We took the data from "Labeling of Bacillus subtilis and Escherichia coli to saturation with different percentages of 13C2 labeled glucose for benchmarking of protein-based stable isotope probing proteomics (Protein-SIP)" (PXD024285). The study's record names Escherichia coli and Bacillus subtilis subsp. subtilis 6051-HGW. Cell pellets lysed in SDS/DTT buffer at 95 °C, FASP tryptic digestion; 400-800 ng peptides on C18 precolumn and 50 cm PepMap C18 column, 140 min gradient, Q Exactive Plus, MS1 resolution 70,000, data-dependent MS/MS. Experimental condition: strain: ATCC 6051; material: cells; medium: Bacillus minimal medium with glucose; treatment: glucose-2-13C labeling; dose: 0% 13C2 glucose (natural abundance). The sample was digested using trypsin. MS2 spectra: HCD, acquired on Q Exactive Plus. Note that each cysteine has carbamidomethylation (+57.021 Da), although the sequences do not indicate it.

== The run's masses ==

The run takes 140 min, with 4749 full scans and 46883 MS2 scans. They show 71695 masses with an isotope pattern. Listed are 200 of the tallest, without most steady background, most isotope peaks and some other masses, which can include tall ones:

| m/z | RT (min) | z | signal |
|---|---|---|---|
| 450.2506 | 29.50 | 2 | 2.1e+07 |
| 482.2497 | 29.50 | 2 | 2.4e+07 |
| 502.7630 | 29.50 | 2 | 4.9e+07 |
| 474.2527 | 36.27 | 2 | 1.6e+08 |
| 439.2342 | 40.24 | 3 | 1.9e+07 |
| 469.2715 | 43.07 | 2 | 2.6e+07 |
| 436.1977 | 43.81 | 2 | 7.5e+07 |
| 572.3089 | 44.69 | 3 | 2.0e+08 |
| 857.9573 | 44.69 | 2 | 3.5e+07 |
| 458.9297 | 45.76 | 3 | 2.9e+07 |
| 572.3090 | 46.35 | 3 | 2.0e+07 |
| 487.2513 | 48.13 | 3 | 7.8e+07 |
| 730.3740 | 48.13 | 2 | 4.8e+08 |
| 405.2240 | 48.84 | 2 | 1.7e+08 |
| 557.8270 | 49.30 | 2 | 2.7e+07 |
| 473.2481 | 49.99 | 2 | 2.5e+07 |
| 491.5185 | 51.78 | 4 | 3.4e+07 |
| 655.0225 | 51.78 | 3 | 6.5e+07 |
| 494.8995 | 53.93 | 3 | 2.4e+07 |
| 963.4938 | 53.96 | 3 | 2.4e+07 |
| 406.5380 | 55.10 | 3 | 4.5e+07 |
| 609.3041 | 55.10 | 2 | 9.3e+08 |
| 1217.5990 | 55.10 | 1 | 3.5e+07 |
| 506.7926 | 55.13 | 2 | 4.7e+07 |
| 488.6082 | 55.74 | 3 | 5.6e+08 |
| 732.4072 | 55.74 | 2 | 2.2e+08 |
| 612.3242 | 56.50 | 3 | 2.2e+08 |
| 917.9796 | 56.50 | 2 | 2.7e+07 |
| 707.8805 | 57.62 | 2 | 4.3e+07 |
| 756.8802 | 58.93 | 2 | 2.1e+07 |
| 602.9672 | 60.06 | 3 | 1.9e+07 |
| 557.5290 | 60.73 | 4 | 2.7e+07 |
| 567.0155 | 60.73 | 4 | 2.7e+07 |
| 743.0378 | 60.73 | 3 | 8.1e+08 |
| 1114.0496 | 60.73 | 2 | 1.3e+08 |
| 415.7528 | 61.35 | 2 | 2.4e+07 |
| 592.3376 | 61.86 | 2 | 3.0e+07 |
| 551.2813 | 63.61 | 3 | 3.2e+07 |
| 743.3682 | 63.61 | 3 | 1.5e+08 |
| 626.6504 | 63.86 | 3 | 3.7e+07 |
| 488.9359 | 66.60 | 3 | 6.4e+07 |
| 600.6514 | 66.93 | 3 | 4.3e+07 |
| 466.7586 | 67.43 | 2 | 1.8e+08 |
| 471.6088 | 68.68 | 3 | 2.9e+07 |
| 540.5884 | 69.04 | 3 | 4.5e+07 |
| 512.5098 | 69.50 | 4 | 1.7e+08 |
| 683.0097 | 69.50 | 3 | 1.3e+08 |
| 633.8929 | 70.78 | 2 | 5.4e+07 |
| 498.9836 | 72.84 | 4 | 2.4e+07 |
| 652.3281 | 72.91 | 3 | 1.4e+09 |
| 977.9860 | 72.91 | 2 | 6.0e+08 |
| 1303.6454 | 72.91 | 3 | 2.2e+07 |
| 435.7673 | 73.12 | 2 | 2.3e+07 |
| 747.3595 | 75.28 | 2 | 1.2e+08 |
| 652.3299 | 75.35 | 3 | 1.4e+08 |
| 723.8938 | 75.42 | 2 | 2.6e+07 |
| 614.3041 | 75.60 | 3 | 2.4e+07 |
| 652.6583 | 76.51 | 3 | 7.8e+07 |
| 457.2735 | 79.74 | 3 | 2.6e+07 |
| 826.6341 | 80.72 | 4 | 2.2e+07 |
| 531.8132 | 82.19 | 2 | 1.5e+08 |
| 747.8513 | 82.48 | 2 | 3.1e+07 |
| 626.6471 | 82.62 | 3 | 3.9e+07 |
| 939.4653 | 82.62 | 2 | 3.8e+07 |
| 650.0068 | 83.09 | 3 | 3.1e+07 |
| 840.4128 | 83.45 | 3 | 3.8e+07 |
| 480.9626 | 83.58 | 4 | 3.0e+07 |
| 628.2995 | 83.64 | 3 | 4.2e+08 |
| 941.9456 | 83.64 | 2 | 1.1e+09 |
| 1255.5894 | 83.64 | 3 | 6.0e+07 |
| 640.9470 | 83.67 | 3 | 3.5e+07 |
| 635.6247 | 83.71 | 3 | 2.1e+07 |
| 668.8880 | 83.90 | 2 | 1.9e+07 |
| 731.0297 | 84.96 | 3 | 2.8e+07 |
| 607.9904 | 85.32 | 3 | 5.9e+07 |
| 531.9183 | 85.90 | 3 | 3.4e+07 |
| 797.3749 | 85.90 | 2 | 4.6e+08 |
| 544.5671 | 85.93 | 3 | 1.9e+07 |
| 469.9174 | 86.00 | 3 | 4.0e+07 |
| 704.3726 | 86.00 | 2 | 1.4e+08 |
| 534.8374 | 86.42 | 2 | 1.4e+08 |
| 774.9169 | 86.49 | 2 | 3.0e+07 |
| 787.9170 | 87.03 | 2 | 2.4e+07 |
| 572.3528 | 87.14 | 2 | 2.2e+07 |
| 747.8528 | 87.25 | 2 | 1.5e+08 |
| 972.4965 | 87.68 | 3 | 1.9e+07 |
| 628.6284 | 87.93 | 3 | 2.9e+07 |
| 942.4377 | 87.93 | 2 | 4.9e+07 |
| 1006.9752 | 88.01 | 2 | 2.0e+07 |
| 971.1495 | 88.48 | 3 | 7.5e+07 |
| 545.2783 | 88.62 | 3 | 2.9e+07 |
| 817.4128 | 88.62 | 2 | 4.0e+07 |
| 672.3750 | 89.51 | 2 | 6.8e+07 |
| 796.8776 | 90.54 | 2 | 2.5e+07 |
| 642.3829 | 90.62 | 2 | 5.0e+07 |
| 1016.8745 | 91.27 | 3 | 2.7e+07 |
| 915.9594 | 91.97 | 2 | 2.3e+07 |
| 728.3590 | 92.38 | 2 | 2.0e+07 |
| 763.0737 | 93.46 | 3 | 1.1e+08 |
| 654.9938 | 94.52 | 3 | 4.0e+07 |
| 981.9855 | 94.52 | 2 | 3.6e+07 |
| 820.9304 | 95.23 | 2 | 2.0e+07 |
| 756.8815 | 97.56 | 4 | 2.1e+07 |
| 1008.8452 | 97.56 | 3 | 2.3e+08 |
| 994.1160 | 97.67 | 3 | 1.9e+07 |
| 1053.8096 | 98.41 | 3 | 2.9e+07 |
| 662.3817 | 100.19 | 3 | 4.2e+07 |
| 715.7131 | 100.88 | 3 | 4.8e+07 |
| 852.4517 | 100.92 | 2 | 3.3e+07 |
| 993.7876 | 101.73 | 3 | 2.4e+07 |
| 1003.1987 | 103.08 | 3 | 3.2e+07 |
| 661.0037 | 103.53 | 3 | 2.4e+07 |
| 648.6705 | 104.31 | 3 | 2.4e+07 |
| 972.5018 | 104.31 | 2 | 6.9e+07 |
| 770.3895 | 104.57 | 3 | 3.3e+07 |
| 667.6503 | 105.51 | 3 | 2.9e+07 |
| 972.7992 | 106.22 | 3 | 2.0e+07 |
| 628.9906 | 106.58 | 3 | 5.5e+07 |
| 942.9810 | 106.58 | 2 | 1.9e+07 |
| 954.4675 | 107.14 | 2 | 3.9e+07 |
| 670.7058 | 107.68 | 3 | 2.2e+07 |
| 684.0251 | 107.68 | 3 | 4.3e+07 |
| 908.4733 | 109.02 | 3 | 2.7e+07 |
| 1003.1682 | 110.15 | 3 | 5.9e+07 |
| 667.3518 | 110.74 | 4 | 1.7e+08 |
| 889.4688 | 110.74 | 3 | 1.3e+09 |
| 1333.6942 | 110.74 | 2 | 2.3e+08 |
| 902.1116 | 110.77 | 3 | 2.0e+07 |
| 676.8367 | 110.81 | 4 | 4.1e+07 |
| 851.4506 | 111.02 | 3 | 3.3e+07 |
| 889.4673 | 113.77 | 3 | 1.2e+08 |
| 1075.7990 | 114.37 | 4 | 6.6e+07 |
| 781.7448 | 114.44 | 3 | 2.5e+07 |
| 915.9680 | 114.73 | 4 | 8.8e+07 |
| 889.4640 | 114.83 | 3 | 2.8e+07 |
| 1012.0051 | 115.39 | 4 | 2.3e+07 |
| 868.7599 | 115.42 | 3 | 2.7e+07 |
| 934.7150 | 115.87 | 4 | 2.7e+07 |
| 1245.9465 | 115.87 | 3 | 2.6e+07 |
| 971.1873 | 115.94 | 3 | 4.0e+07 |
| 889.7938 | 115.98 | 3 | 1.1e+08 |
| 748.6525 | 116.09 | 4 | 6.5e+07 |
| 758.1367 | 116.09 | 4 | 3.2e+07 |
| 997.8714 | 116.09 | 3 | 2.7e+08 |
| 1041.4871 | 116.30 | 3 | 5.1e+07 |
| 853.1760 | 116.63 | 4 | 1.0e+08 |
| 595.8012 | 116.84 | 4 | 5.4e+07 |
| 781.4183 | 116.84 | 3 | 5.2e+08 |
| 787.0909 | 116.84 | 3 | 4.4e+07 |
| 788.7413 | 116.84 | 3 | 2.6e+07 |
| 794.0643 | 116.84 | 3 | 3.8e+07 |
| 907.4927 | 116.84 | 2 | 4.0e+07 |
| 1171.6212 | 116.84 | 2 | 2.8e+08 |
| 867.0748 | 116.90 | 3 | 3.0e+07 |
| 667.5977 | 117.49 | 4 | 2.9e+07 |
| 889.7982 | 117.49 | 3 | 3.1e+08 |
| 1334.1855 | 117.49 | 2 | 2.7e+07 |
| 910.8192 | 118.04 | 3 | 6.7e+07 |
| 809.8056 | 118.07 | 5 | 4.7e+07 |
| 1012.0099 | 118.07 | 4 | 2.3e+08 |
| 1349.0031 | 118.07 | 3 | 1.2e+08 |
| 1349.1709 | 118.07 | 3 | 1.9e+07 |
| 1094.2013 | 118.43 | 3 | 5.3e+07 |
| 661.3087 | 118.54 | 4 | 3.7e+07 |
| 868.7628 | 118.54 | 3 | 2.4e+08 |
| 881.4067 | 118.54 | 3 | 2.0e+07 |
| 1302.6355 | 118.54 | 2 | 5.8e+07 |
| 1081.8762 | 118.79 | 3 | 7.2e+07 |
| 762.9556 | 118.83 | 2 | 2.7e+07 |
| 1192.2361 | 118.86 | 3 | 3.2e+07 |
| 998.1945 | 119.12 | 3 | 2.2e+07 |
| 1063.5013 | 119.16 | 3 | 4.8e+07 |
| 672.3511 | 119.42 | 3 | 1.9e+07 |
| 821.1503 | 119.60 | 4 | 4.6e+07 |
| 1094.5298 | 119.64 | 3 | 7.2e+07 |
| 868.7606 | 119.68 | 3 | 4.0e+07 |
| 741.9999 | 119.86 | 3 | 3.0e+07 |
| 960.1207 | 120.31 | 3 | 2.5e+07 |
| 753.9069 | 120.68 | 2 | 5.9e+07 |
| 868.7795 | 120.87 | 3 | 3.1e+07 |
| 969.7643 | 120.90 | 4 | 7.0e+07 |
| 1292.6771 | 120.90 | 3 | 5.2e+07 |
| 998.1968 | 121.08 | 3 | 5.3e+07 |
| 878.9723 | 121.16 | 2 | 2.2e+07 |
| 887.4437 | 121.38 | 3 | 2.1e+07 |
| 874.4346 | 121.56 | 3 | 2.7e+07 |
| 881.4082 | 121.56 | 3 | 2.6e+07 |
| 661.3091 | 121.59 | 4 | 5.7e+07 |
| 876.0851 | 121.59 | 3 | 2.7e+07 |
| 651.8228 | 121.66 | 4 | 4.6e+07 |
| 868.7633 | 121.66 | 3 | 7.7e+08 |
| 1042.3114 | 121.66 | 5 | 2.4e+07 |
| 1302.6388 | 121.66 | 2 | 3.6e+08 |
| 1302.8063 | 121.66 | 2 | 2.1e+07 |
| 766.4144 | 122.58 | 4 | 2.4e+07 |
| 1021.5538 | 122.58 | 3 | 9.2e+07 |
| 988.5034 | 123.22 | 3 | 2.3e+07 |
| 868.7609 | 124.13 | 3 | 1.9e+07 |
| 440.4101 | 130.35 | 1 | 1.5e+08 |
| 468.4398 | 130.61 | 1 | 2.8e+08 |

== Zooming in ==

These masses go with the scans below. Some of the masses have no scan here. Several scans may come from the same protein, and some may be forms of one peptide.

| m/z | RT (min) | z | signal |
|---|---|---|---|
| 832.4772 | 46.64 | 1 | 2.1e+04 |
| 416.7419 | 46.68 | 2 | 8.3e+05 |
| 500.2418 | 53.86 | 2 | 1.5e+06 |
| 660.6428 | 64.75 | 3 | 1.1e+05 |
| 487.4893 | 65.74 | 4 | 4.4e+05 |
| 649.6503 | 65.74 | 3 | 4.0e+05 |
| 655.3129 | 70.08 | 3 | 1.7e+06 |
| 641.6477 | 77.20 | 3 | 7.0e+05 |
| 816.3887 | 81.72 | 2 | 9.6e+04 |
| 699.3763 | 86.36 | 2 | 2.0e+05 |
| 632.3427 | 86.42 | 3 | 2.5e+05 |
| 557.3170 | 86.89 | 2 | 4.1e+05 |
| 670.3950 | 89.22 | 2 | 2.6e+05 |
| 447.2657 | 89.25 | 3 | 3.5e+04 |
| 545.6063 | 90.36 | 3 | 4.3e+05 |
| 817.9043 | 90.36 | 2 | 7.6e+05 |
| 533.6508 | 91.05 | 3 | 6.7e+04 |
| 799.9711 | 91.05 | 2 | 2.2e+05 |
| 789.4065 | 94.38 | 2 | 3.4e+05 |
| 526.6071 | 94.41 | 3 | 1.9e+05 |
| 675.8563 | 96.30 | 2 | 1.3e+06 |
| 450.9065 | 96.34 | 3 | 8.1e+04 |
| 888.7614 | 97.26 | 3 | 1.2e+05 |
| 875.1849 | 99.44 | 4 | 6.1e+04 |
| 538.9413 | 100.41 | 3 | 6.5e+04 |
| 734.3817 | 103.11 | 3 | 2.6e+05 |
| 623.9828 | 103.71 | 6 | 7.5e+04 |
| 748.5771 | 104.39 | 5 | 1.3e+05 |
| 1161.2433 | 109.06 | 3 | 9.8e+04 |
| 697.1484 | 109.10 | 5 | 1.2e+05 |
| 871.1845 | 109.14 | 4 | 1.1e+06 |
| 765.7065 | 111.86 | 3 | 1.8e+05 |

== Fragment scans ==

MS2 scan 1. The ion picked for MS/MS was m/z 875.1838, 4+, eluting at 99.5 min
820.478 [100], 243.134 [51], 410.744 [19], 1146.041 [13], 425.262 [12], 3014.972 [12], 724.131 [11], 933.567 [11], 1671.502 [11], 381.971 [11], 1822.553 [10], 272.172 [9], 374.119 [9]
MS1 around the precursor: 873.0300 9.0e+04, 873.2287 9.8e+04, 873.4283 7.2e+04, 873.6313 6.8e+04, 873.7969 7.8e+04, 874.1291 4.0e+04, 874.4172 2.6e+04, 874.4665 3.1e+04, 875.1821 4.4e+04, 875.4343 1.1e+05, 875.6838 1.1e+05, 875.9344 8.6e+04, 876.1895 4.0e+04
Assignment: IEADEELYLIDVREDEEVAEGM[Oxidation]IPQAVHIR (toss-up, 60%) or something else (toss-up, 40%)
Fragment matches:
m/z 425.262: y3
m/z 820.478: y7
m/z 410.744: y7^2+
m/z 933.567: y8
m/z 243.134: b2
m/z 374.119: internal DEE

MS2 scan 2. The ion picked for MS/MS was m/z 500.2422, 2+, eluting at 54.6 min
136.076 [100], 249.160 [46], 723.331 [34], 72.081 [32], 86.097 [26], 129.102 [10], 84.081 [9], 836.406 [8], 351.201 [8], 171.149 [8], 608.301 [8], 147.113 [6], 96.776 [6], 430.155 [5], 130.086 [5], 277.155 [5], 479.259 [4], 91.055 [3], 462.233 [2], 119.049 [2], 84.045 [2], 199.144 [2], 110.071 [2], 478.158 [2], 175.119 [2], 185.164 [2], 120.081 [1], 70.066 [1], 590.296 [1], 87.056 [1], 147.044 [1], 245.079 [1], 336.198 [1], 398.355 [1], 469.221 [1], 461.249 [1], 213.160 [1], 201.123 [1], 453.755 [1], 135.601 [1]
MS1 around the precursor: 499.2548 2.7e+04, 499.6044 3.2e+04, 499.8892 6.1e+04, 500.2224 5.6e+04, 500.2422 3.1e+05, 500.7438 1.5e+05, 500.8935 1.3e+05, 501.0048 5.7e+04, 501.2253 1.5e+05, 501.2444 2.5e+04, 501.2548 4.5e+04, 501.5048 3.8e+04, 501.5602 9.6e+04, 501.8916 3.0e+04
Assignment: YLDEQGFK (near certain, 99%)
Fragment matches:
m/z 147.113: y1
m/z 351.201: y3
m/z 479.259: y4
m/z 608.301: y5
m/z 723.331: y6
m/z 836.406: y7
m/z 277.155: b2
m/z 129.102: y1-H2O
m/z 130.086: y1-NH3
m/z 461.249: y4-H2O
m/z 462.233: y4-NH3
m/z 590.296: y5-H2O
m/z 249.160: a2
m/z 430.155: internal DEQG
m/z 84.045: immonium E-H2O
m/z 84.081: immonium K-NH3
m/z 86.097: immonium L/I
m/z 120.081: immonium F
m/z 136.076: immonium Y

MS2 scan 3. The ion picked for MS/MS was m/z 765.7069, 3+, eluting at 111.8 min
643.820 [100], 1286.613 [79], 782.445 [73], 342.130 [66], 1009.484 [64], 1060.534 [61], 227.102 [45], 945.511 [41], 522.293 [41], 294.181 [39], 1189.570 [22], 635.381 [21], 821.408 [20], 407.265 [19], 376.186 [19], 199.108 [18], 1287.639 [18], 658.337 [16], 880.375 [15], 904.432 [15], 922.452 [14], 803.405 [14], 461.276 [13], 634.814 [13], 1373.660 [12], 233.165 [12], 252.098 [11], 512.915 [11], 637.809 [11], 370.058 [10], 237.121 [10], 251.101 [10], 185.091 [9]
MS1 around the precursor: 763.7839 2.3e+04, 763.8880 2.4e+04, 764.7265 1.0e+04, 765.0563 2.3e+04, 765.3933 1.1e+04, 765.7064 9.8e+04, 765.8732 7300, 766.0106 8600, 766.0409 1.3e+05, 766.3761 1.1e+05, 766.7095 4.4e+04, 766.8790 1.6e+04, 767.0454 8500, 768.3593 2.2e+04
Assignment: LKADETYTSPEDYFLDIFK (near certain, 99%)
Fragment matches:
m/z 294.181: y2
m/z 407.265: y3
m/z 522.293: y4
m/z 635.381: y5
m/z 782.445: y6
m/z 945.511: y7
m/z 1060.534: y8
m/z 1189.570: y9
m/z 643.820: y10^2+
m/z 1373.660: y11
m/z 658.337: b6
m/z 821.408: b7
m/z 922.452: b8
m/z 1009.484: b9
m/z 634.814: y10-H2O^2+
m/z 904.432: b8-H2O
m/z 185.091: internal SP
m/z 199.108: internal PE-CO
m/z 227.102: internal PE
m/z 342.130: internal PED
m/z 376.186: internal FLD

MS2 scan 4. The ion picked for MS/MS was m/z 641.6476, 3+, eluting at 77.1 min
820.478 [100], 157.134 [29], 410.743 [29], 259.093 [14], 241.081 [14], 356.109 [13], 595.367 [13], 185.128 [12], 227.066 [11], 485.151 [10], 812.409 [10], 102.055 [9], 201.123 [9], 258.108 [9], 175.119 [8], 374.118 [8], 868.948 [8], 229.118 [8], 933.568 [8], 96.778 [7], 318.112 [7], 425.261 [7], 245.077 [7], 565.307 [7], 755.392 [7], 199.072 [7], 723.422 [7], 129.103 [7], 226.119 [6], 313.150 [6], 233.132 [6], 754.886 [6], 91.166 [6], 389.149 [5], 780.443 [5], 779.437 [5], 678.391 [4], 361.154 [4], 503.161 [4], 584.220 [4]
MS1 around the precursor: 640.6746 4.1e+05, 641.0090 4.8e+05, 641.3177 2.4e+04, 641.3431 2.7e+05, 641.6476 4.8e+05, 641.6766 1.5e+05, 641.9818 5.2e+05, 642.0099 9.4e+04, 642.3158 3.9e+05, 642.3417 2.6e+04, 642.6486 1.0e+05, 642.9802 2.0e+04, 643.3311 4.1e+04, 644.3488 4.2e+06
Assignment: EDEEVAEGMIPQAVHIR (near certain, 99%)
Fragment matches:
m/z 175.119: y1
m/z 425.261: y3
m/z 595.367: y5
m/z 723.422: y6
m/z 820.478: y7
m/z 410.743: y7^2+
m/z 933.568: y8
m/z 245.077: b2
m/z 374.118: b3
m/z 503.161: b4
m/z 227.066: b2-H2O
m/z 356.109: b3-H2O
m/z 485.151: b4-H2O
m/z 584.220: b5-H2O
m/z 102.055: a1
m/z 201.123: internal EV-CO
m/z 226.119: internal PQ
m/z 229.118: internal EV
m/z 241.081: internal EE-H2O
m/z 258.108: internal AEG
m/z 259.093: internal EE
m/z 318.112: internal EGM
m/z 389.149: internal AEGM

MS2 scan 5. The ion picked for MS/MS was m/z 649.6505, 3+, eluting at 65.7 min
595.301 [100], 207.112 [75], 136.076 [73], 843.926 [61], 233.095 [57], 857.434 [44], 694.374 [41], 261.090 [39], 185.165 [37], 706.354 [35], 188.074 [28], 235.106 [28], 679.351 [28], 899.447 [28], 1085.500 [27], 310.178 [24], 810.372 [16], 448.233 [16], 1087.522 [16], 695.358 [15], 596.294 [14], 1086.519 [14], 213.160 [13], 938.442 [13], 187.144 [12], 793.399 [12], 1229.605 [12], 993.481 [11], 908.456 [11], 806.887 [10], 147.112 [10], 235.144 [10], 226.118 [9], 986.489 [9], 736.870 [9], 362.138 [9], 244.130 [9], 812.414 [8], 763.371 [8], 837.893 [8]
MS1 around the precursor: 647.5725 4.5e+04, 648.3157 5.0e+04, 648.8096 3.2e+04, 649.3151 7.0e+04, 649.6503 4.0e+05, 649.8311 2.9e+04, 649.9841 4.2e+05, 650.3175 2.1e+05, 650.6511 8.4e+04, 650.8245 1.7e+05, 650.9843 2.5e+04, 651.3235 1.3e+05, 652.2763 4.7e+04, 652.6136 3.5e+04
Assignment: METLDKDKEYVFICR (near certain, 99%)
Fragment matches:
m/z 448.233: y3
m/z 595.301: y4
m/z 694.374: y5
m/z 857.434: y6
m/z 986.489: y7
m/z 1229.605: y9
m/z 679.351: y10^2+
m/z 736.870: y11^2+
m/z 793.399: y12^2+
m/z 843.926: y13^2+
m/z 908.456: y14^2+
m/z 261.090: b2
m/z 362.138: b3
m/z 806.887: b13^2+
m/z 899.447: y14-H2O^2+
m/z 233.095: a2
m/z 244.130: internal DK
m/z 136.076: immonium Y

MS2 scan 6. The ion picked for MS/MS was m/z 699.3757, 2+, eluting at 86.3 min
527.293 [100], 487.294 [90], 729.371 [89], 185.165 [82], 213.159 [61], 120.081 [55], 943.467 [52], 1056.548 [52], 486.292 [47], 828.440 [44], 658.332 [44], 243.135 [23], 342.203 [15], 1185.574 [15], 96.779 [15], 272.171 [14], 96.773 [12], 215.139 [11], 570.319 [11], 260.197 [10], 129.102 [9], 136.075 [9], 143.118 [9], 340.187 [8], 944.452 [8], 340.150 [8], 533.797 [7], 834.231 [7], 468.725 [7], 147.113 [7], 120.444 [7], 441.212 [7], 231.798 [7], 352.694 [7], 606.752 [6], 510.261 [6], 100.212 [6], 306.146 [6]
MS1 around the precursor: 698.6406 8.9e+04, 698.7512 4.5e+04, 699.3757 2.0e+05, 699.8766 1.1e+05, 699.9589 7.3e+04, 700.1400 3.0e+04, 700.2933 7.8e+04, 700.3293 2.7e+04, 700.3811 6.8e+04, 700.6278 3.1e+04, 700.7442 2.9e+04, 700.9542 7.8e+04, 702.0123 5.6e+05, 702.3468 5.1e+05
Assignment: VLELDVAMPGTPR (near certain, 99%)
Fragment matches:
m/z 272.171: y2
m/z 527.293: y5
m/z 658.332: y6
m/z 729.371: y7
m/z 828.440: y8
m/z 943.467: y9
m/z 1056.548: y10
m/z 213.159: b2
m/z 342.203: b3
m/z 570.319: b5
m/z 185.165: a2
m/z 215.139: internal LE-CO
m/z 243.135: internal LE

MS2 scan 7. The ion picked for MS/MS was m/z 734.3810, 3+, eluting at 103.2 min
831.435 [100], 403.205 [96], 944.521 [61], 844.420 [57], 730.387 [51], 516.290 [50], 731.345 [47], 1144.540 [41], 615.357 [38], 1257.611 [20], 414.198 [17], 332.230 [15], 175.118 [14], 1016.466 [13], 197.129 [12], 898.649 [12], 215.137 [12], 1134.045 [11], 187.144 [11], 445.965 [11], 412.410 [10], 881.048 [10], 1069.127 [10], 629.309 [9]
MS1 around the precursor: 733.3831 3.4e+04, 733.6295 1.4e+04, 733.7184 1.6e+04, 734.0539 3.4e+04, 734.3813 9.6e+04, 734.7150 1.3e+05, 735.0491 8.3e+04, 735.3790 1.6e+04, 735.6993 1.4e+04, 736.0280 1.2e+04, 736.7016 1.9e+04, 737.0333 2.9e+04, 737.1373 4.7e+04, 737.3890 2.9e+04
Assignment: KEDCVVIGDQLLTDVLGGNR (near certain, 99%)
Fragment matches:
m/z 175.118: y1
m/z 403.205: y4
m/z 516.290: y5
m/z 615.357: y6
m/z 730.387: y7
m/z 831.435: y8
m/z 944.521: y9
m/z 731.345: b6
m/z 844.420: b7
m/z 1016.466: b9
m/z 1144.540: b10
m/z 1257.611: b11
m/z 629.309: b11^2+
m/z 414.198: b7-NH3^2+
m/z 187.144: internal LT-CO
m/z 197.129: internal LT-H2O
m/z 215.137: internal LT

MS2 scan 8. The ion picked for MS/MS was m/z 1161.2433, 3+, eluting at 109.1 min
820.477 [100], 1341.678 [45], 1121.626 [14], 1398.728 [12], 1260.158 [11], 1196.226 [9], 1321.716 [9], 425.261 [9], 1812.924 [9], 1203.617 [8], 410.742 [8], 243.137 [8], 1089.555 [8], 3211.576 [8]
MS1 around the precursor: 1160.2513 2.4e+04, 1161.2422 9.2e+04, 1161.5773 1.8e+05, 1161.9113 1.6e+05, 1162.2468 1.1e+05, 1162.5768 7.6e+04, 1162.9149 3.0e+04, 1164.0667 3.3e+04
Compared with scan 4, the neutral mass is about 1558.79 Da heavier. Shared peaks include that scan's y3, y7 and y7^2+.
Assignment: IEADEELYLIDVREDEEVAEGMIPQAVHIR (very likely, 90%)
Fragment matches:
m/z 425.261: y3
m/z 820.477: y7
m/z 410.742: y7^2+
m/z 1121.626: y10
m/z 1321.716: y12
m/z 1089.555: y19^2+
m/z 1203.617: y21^2+
m/z 1260.158: y22^2+
m/z 1341.678: y23^2+
m/z 243.137: b2

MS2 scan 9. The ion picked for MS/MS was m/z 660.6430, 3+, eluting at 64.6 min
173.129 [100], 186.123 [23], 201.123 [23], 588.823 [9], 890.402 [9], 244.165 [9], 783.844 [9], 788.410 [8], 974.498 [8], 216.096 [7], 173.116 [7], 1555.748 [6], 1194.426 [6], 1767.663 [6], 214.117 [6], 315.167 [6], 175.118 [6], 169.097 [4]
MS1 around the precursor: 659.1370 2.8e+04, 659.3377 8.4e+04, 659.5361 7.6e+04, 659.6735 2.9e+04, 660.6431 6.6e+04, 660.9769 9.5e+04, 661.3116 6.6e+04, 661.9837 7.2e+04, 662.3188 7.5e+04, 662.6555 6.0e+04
Assignment: TVNVEGGM[Oxidation]MAWEGETKPK (toss-up, 45%) or TVNVEGGMM[Oxidation]AWEGETKPK (toss-up, 40%)
Fragment matches (first sequence):
m/z 244.165: y2
m/z 788.410: y7
m/z 974.498: y8
m/z 783.844: y14^2+
m/z 890.402: y16^2+
m/z 201.123: b2
m/z 315.167: b3
m/z 173.129: a2
m/z 186.123: internal VN-CO
m/z 214.117: internal VN

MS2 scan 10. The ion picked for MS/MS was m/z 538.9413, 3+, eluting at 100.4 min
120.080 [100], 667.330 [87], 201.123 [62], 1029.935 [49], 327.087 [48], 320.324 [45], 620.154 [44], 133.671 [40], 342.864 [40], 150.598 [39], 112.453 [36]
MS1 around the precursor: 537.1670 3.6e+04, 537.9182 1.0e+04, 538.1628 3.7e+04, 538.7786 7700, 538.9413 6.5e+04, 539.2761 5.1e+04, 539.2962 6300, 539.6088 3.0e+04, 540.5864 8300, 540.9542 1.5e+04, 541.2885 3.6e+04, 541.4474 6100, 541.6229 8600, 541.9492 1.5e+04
Assignment: VTQLFVEMVEEYK (toss-up, 60%) or something else (toss-up, 40%)
Fragment matches:
m/z 667.330: y5
m/z 201.123: b2
m/z 120.080: immonium F

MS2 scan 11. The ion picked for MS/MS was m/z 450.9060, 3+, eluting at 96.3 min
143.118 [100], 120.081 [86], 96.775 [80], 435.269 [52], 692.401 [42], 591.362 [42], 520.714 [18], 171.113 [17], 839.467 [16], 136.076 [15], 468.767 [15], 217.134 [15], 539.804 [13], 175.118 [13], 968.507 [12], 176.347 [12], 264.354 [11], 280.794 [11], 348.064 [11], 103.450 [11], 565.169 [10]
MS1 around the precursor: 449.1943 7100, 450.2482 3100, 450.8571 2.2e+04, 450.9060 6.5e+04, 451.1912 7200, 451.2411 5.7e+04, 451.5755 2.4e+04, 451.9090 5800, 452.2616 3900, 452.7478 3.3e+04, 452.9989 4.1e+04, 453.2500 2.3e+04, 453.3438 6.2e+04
Assignment: GLDEPFTGVFIR (near certain, 99%)
Fragment matches:
m/z 175.118: y1
m/z 435.269: y3
m/z 591.362: y5
m/z 692.401: y6
m/z 839.467: y7
m/z 468.767: y8^2+
m/z 171.113: b2
m/z 143.118: a2
m/z 120.081: immonium F

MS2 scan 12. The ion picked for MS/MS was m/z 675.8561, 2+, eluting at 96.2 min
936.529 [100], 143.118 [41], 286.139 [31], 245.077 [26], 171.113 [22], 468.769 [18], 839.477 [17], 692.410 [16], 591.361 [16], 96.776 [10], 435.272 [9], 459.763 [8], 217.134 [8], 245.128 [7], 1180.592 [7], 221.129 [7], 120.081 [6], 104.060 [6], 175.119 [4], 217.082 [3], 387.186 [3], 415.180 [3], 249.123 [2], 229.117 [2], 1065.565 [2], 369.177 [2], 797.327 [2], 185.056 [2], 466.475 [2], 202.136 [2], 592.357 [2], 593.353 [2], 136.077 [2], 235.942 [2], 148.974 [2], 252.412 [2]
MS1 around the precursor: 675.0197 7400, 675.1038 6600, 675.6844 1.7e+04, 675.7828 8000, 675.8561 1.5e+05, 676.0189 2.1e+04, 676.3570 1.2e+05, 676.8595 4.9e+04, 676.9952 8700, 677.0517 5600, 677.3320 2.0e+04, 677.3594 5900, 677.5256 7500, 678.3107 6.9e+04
Same neutral mass as scan 11, in a different charge state and at about the same time. Recurring here: scan 11's b2, y1, y3, y5, y6, y7 and y8^2+.
Assignment: GLDEPFTGVFIR (near certain, 99%)
Fragment matches:
m/z 175.119: y1
m/z 435.272: y3
m/z 591.361: y5
m/z 692.410: y6
m/z 839.477: y7
m/z 936.529: y8
m/z 468.769: y8^2+
m/z 1065.565: y9
m/z 1180.592: y10
m/z 171.113: b2
m/z 286.139: b3
m/z 415.180: b4
m/z 459.763: y8-H2O^2+
m/z 143.118: a2
m/z 387.186: a4
m/z 217.082: internal DE-CO
m/z 217.134: internal PF-CO
m/z 221.129: internal FT-CO
m/z 229.117: internal LD
m/z 245.077: internal DE
m/z 245.128: internal PF
m/z 249.123: internal FT
m/z 120.081: immonium F

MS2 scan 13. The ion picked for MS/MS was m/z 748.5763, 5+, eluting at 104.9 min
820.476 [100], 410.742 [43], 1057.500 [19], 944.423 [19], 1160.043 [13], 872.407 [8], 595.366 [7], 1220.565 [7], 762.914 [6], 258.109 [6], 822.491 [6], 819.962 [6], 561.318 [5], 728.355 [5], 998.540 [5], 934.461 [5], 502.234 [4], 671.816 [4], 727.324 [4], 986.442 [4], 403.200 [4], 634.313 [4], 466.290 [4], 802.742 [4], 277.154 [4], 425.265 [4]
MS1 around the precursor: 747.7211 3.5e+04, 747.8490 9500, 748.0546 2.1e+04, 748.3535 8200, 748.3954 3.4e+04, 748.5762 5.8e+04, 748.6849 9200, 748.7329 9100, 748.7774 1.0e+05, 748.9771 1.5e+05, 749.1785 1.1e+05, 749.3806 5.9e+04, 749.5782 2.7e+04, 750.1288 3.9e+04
Against scan 8, the neutral mass is about 257.14 Da heavier. Recurring here: that scan's y3, y7 and y7^2+.
Assignment: EKIEADEELYLIDVREDEEVAEGMIPQAVHIR (very likely, 90%)
Fragment matches:
m/z 425.265: y3
m/z 595.366: y5
m/z 820.476: y7
m/z 410.742: y7^2+
m/z 561.318: y10^2+
m/z 802.742: y21^3+
m/z 944.423: b8
m/z 1057.500: b9
m/z 1220.565: b10
m/z 1160.043: b19^2+
m/z 277.154: b5-H2O^2+
m/z 258.109: internal AEG

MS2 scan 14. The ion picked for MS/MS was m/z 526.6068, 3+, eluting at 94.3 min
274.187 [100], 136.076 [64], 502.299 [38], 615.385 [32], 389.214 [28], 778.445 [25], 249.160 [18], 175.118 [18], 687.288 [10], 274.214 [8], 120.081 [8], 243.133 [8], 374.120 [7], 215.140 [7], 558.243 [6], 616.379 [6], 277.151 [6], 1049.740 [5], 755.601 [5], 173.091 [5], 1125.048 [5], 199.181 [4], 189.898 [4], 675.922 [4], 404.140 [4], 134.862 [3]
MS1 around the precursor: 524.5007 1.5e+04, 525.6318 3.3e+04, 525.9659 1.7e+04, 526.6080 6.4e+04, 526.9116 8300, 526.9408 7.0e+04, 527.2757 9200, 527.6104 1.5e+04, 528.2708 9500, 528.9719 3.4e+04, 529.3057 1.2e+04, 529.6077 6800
Assignment: IEADEELYLIDVR (near certain, 99%)
Fragment matches:
m/z 175.118: y1
m/z 274.187: y2
m/z 389.214: y3
m/z 502.299: y4
m/z 615.385: y5
m/z 778.445: y6
m/z 243.133: b2
m/z 558.243: b5
m/z 687.288: b6
m/z 215.140: a2
m/z 374.120: internal DEE
m/z 136.076: immonium Y

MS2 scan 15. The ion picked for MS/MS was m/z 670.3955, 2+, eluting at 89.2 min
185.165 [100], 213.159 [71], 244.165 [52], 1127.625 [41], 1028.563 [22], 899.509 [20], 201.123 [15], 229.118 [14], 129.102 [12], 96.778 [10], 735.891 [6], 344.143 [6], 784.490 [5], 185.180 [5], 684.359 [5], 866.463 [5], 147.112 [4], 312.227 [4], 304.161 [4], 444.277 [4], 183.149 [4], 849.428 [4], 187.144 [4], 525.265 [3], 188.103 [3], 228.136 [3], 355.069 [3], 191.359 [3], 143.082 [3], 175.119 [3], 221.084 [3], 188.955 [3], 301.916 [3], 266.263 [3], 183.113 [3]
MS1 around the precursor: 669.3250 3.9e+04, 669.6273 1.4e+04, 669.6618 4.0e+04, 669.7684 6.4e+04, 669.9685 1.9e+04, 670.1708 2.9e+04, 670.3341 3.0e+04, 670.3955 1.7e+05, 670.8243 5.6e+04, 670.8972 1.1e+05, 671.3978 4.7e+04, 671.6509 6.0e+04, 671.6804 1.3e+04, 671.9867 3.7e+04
Assignment: VIVEDLNISIPK (near certain, 99%)
Fragment matches:
m/z 147.112: y1
m/z 244.165: y2
m/z 444.277: y4
m/z 784.490: y7
m/z 899.509: y8
m/z 1028.563: y9
m/z 1127.625: y10
m/z 213.159: b2
m/z 312.227: b3
m/z 129.102: y1-H2O
m/z 185.165: a2
m/z 183.113: internal IS-H2O
m/z 201.123: internal IS
m/z 228.136: internal LN
m/z 229.118: internal VE
m/z 344.143: internal VED

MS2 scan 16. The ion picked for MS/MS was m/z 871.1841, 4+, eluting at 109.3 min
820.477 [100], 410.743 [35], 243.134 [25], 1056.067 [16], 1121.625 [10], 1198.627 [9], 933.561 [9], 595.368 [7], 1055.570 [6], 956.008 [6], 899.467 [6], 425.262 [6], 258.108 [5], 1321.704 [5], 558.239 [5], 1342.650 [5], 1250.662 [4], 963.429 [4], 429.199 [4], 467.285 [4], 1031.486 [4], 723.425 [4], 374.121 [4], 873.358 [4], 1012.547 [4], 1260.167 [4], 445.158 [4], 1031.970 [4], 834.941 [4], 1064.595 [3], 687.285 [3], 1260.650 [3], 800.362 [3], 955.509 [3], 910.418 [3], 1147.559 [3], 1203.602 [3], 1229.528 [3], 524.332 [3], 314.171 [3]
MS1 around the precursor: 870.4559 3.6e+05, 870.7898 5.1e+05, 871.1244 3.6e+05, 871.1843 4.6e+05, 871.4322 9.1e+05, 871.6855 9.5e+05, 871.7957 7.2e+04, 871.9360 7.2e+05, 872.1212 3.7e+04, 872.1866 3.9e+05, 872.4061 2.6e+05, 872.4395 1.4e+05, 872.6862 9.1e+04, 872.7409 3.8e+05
The same neutral mass as scan 8, at another charge and at about the same time. Recurring here: that scan's b2, y3, y7, y7^2+, y10, y12 and y21^2+.
Assignment: IEADEELYLIDVREDEEVAEGMIPQAVHIR (near certain, 99%)
Fragment matches:
m/z 425.262: y3
m/z 524.332: y4
m/z 595.368: y5
m/z 723.425: y6
m/z 820.477: y7
m/z 410.743: y7^2+
m/z 933.561: y8
m/z 467.285: y8^2+
m/z 1064.595: y9
m/z 1121.625: y10
m/z 1250.662: y11
m/z 1321.704: y12
m/z 1203.602: y21^2+
m/z 243.134: b2
m/z 314.171: b3
m/z 429.199: b4
m/z 558.239: b5
m/z 687.285: b6
m/z 800.362: b7
m/z 963.429: b8
m/z 1031.486: b17^2+
m/z 258.108: internal AEG
m/z 374.121: internal DEE
m/z 445.158: internal EADE

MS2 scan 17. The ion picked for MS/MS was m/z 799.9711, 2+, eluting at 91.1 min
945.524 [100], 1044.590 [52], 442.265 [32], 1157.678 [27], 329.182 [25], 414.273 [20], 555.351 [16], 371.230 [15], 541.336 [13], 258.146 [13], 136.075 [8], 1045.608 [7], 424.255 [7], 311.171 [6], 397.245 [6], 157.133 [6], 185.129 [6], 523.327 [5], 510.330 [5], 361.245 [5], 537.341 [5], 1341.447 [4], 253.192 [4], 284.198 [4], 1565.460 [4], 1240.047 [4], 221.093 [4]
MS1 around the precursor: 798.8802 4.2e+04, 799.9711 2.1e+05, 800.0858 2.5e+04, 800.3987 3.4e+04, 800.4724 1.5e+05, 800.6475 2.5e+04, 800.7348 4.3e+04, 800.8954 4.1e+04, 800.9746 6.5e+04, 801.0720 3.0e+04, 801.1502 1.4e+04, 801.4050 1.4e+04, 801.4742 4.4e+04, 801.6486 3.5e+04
Assignment: ALSGLIVPTEGSITIK (very likely, 90%)
Fragment matches:
m/z 361.245: y3
m/z 945.524: y9
m/z 1044.590: y10
m/z 1157.678: y11
m/z 185.129: b2
m/z 329.182: b4
m/z 442.265: b5
m/z 555.351: b6
m/z 311.171: b4-H2O
m/z 424.255: b5-H2O
m/z 537.341: b6-H2O
m/z 157.133: a2
m/z 414.273: a5
m/z 258.146: internal LSG
m/z 284.198: internal GLI
m/z 371.230: internal LSGL

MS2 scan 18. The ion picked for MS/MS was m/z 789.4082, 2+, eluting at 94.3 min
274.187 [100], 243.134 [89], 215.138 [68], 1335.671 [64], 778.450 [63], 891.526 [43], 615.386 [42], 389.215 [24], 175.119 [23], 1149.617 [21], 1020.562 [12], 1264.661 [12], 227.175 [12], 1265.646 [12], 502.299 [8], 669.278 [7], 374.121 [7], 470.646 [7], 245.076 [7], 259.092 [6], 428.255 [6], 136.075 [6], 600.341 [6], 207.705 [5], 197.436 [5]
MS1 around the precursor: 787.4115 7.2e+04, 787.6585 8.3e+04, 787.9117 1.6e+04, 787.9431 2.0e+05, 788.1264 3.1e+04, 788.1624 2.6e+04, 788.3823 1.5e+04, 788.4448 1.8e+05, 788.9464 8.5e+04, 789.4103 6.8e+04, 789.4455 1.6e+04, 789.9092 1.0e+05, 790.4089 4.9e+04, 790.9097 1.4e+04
The same neutral mass as scan 14, at another charge and at about the same time. Recurring here: that scan's b2, y1, y2, y3, y4, y5 and y6.
Assignment: IEADEELYLIDVR (near certain, 99%)
Fragment matches:
m/z 175.119: y1
m/z 274.187: y2
m/z 389.215: y3
m/z 502.299: y4
m/z 615.386: y5
m/z 778.450: y6
m/z 891.526: y7
m/z 1020.562: y8
m/z 1149.617: y9
m/z 1264.661: y10
m/z 1335.671: y11
m/z 243.134: b2
m/z 669.278: b6-H2O
m/z 215.138: a2
m/z 227.175: internal LI
m/z 245.076: internal DE
m/z 259.092: internal EE
m/z 374.121: internal DEE
m/z 136.075: immonium Y

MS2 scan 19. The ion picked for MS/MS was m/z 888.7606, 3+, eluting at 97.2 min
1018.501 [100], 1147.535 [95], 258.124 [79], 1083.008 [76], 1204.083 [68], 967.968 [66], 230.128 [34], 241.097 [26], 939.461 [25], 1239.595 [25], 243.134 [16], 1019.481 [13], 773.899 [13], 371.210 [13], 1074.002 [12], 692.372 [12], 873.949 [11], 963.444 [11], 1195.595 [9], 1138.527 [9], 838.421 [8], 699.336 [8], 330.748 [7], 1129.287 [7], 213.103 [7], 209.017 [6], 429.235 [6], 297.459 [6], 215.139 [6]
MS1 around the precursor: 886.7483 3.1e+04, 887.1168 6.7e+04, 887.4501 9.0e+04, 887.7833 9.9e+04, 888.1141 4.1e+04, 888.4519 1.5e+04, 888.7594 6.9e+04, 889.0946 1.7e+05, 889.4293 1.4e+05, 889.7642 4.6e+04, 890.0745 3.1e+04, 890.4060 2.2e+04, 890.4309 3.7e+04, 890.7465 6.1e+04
Assignment: WALEETGMAEYAERPIEALSGGQR (very likely, 90%)
Fragment matches:
m/z 692.372: y13^2+
m/z 773.899: y14^2+
m/z 838.421: y15^2+
m/z 873.949: y16^2+
m/z 939.461: y17^2+
m/z 967.968: y18^2+
m/z 1018.501: y19^2+
m/z 1083.008: y20^2+
m/z 1147.535: y21^2+
m/z 1204.083: y22^2+
m/z 1239.595: y23^2+
m/z 258.124: b2
m/z 371.210: b3
m/z 1074.002: y20-H2O^2+
m/z 1138.527: y21-H2O^2+
m/z 230.128: a2
m/z 215.139: internal LE-CO
m/z 243.134: internal LE

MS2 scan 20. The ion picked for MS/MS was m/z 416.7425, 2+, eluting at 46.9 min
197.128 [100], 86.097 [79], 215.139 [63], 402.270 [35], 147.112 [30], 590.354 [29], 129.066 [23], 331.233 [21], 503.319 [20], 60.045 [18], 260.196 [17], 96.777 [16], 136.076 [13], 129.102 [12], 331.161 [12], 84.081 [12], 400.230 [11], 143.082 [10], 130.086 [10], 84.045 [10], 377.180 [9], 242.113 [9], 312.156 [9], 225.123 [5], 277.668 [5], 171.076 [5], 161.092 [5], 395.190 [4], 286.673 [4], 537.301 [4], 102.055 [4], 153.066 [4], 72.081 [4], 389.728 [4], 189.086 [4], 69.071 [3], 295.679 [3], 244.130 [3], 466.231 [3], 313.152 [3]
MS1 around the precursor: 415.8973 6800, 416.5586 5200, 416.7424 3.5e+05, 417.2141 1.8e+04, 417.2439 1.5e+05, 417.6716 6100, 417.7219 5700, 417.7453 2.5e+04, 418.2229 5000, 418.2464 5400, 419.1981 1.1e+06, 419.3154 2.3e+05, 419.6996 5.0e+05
Assignment: EISTAALK (near certain, 99%)
Fragment matches:
m/z 147.112: y1
m/z 260.196: y2
m/z 331.233: y3
m/z 402.270: y4
m/z 503.319: y5
m/z 590.354: y6
m/z 295.679: y6^2+
m/z 129.102: y1-H2O
m/z 130.086: y1-NH3
m/z 286.673: y6-H2O^2+
m/z 225.123: b2-H2O
m/z 312.156: b3-H2O
m/z 102.055: a1
m/z 215.139: a2
m/z 143.082: internal AA
m/z 161.092: internal ST-CO
m/z 171.076: internal ST-H2O
m/z 189.086: internal ST
m/z 244.130: internal TAA
m/z 331.161: internal STAA
m/z 60.045: immonium S
m/z 84.045: immonium E-H2O
m/z 84.081: immonium K-NH3
m/z 86.097: immonium L/I

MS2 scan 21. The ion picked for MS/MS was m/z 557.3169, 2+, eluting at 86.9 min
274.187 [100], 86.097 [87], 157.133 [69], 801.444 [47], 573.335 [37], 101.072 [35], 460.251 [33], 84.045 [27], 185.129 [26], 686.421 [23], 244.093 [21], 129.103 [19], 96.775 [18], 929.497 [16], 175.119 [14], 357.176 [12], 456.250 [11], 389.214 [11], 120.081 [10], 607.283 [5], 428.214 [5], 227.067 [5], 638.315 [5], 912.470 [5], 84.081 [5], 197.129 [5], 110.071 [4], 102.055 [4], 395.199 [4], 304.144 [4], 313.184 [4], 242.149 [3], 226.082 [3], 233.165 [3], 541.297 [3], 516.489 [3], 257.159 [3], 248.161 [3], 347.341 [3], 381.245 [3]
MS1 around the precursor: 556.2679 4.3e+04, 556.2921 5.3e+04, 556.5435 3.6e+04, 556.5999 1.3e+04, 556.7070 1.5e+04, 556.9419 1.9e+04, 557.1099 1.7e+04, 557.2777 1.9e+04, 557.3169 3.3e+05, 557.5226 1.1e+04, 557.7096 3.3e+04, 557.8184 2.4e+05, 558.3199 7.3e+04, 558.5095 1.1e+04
Assignment: ALQDLIADVR (near certain, 99%)
Fragment matches:
m/z 175.119: y1
m/z 274.187: y2
m/z 389.214: y3
m/z 460.251: y4
m/z 573.335: y5
m/z 686.421: y6
m/z 801.444: y7
m/z 929.497: y8
m/z 185.129: b2
m/z 313.184: b3
m/z 428.214: b4
m/z 541.297: b5
m/z 257.159: y2-NH3
m/z 912.470: y8-NH3
m/z 456.250: y8-H2O^2+
m/z 157.133: a2
m/z 242.149: internal LQ
m/z 244.093: internal QD
m/z 357.176: internal LQD
m/z 84.045: immonium Q-NH3
m/z 86.097: immonium L/I
m/z 101.072: immonium Q

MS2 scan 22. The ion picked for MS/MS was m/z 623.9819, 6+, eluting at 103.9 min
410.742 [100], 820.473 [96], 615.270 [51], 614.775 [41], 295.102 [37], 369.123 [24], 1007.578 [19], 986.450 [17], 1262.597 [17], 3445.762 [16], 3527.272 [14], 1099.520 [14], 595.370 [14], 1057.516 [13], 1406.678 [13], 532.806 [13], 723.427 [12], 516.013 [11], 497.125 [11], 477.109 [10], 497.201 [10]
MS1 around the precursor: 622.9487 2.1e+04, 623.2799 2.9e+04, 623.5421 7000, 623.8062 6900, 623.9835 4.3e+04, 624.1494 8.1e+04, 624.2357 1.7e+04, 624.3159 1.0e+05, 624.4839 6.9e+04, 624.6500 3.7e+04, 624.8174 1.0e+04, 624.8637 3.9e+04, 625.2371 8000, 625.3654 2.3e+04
The same neutral mass as scan 13, in a different charge state. Shared peaks include that scan's b9, y5, y7 and y7^2+.
Assignment: EKIEADEELYLIDVREDEEVAEGMIPQAVHIR (toss-up, 60%) or something else (toss-up, 40%)
Fragment matches:
m/z 595.370: y5
m/z 723.427: y6
m/z 820.473: y7
m/z 410.742: y7^2+
m/z 532.806: y9^2+
m/z 1057.516: b9

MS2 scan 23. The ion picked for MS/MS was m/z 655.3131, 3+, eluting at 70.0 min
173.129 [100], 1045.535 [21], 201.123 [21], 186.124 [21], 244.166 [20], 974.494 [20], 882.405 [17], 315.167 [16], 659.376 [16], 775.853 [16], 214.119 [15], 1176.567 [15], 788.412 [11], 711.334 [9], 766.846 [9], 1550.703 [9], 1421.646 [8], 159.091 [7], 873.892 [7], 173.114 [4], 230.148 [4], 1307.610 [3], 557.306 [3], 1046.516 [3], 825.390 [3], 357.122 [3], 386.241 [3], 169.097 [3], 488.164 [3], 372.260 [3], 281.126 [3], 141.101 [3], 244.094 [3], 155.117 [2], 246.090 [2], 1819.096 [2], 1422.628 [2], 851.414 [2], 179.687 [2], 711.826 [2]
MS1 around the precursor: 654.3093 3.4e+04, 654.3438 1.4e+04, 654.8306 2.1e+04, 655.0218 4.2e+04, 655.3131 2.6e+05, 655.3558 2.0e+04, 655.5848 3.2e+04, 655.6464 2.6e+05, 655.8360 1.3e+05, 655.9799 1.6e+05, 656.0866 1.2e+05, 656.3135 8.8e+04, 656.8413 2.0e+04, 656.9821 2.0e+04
Assignment: TVNVEGGMMAWEGETKPK (near certain, 99%)
Fragment matches:
m/z 244.166: y2
m/z 372.260: y3
m/z 659.376: y6
m/z 788.412: y7
m/z 974.494: y8
m/z 1045.535: y9
m/z 1176.567: y10
m/z 1307.610: y11
m/z 1421.646: y13
m/z 711.334: y13^2+
m/z 1550.703: y14
m/z 775.853: y14^2+
m/z 825.390: y15^2+
m/z 882.405: y16^2+
m/z 201.123: b2
m/z 315.167: b3
m/z 766.846: y14-H2O^2+
m/z 873.892: y16-NH3^2+
m/z 173.129: a2
m/z 186.124: internal VN-CO
m/z 214.119: internal VN
m/z 230.148: internal TK
m/z 244.094: internal EGG
m/z 246.090: internal GGM
m/z 159.091: immonium W

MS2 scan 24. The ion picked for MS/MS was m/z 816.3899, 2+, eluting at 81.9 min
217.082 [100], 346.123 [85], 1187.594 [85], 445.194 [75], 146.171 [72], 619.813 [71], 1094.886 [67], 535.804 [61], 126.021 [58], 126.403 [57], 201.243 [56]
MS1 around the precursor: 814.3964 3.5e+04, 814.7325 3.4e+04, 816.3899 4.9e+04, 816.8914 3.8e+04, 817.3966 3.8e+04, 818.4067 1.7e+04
Assignment: SEEVMYQGVLSYAR (toss-up, 60%) or something else (toss-up, 40%)
Fragment matches:
m/z 1187.594: y10
m/z 217.082: b2
m/z 346.123: b3
m/z 445.194: b4

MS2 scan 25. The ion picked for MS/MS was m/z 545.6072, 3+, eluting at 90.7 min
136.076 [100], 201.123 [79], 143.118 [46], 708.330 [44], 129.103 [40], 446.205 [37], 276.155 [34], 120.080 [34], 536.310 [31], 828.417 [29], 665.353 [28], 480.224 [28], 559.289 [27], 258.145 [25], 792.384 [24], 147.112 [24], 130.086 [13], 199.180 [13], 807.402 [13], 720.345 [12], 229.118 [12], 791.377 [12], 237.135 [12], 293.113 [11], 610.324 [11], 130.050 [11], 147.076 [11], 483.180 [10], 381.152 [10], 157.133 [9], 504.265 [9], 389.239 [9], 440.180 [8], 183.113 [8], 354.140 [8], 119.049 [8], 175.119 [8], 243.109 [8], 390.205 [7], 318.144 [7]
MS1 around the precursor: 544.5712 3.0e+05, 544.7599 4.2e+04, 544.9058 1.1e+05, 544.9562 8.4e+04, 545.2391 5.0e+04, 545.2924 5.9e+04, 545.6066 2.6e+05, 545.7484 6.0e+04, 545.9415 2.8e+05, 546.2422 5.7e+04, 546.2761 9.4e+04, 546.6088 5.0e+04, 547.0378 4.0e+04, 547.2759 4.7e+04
Assignment: DLVHQDVYEFLEK (near certain, 99%)
Fragment matches:
m/z 147.112: y1
m/z 276.155: y2
m/z 389.239: y3
m/z 536.310: y4
m/z 665.353: y5
m/z 828.417: y6
m/z 229.118: b2
m/z 708.330: b6
m/z 807.402: b7
m/z 129.103: y1-H2O
m/z 130.086: y1-NH3
m/z 258.145: y2-H2O
m/z 201.123: a2
m/z 237.135: internal VH
m/z 293.113: internal YE
m/z 381.152: internal HQD
m/z 390.205: internal EFL
m/z 440.180: internal YEF
m/z 480.224: internal VHQD
m/z 120.080: immonium F
m/z 136.076: immonium Y

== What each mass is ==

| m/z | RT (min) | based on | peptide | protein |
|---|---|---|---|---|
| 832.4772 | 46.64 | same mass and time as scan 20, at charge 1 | EISTAALK | ytwF |
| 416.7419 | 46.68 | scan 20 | EISTAALK | ytwF |
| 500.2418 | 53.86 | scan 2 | YLDEQGFK | ytwF |
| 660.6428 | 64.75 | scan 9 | TVNVEGGM[Oxidation]MAWEGETKPK (site uncertain) | ytwF |
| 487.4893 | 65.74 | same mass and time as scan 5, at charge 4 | METLDKDKEYVFICR | ytwF |
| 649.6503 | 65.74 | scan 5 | METLDKDKEYVFICR | ytwF |
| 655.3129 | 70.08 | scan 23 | TVNVEGGMMAWEGETKPK | ytwF |
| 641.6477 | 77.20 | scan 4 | EDEEVAEGMIPQAVHIR | ytwF |
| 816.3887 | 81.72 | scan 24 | SEEVMYQGVLSYAR (uncertain) | est, if the peptide is right |
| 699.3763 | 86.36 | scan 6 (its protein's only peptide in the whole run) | VLELDVAMPGTPR | ohrA (rests on one peptide) |
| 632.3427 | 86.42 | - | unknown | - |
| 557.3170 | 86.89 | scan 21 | ALQDLIADVR | est |
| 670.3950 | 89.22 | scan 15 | VIVEDLNISIPK | fhuC |
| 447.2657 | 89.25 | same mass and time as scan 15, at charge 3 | VIVEDLNISIPK | fhuC |
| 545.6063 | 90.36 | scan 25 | DLVHQDVYEFLEK | est |
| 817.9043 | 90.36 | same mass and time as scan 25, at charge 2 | DLVHQDVYEFLEK | est |
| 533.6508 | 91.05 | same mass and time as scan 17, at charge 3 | ALSGLIVPTEGSITIK | yybJ |
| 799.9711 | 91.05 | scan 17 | ALSGLIVPTEGSITIK | yybJ |
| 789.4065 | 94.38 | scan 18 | IEADEELYLIDVR | ytwF |
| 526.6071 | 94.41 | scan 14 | IEADEELYLIDVR | ytwF |
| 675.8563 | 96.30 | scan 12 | GLDEPFTGVFIR | pdxT |
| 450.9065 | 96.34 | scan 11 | GLDEPFTGVFIR | pdxT |
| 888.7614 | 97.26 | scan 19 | WALEETGMAEYAERPIEALSGGQR | fhuC |
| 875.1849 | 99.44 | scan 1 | IEADEELYLIDVREDEEVAEGM[Oxidation]IPQAVHIR (uncertain) | ytwF, if the peptide is right |
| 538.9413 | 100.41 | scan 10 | VTQLFVEMVEEYK (uncertain) | pdxT, if the peptide is right |
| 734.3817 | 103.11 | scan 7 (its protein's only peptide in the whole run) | KEDCVVIGDQLLTDVLGGNR | yqeG (rests on one peptide) |
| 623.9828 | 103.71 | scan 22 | EKIEADEELYLIDVREDEEVAEGMIPQAVHIR (uncertain) | ytwF, if the peptide is right |
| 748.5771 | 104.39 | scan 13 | EKIEADEELYLIDVREDEEVAEGMIPQAVHIR | ytwF |
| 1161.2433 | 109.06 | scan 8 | IEADEELYLIDVREDEEVAEGMIPQAVHIR | ytwF |
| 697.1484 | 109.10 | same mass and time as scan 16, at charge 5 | IEADEELYLIDVREDEEVAEGMIPQAVHIR | ytwF |
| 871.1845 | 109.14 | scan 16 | IEADEELYLIDVREDEEVAEGMIPQAVHIR | ytwF |
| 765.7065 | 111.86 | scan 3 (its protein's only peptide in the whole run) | LKADETYTSPEDYFLDIFK | bacB (rests on one peptide) |

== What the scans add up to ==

- Scans 2, 4, 5, 8, 9, 13, 14, 16, 18, 20 and 23: 8 peptides of Putative sulfurtransferase YtwF (ytwF, O32072). These scans cover residues 5-44, 52-66 and 77-102 of its 103 residues. Scans 1 and 22 may belong here too.
- Scans 15 and 19: 2 peptides of Iron(3+)-hydroxamate import ATP-binding protein FhuC (fhuC, P49938). These scans cover residues 17-28 and 122-145 of its 269 residues.
- Scans 21 and 25: 2 peptides of Carboxylesterase (est, O32232). These scans cover residues 165-174 and 231-243 of its 246 residues. Scan 24 may belong here too.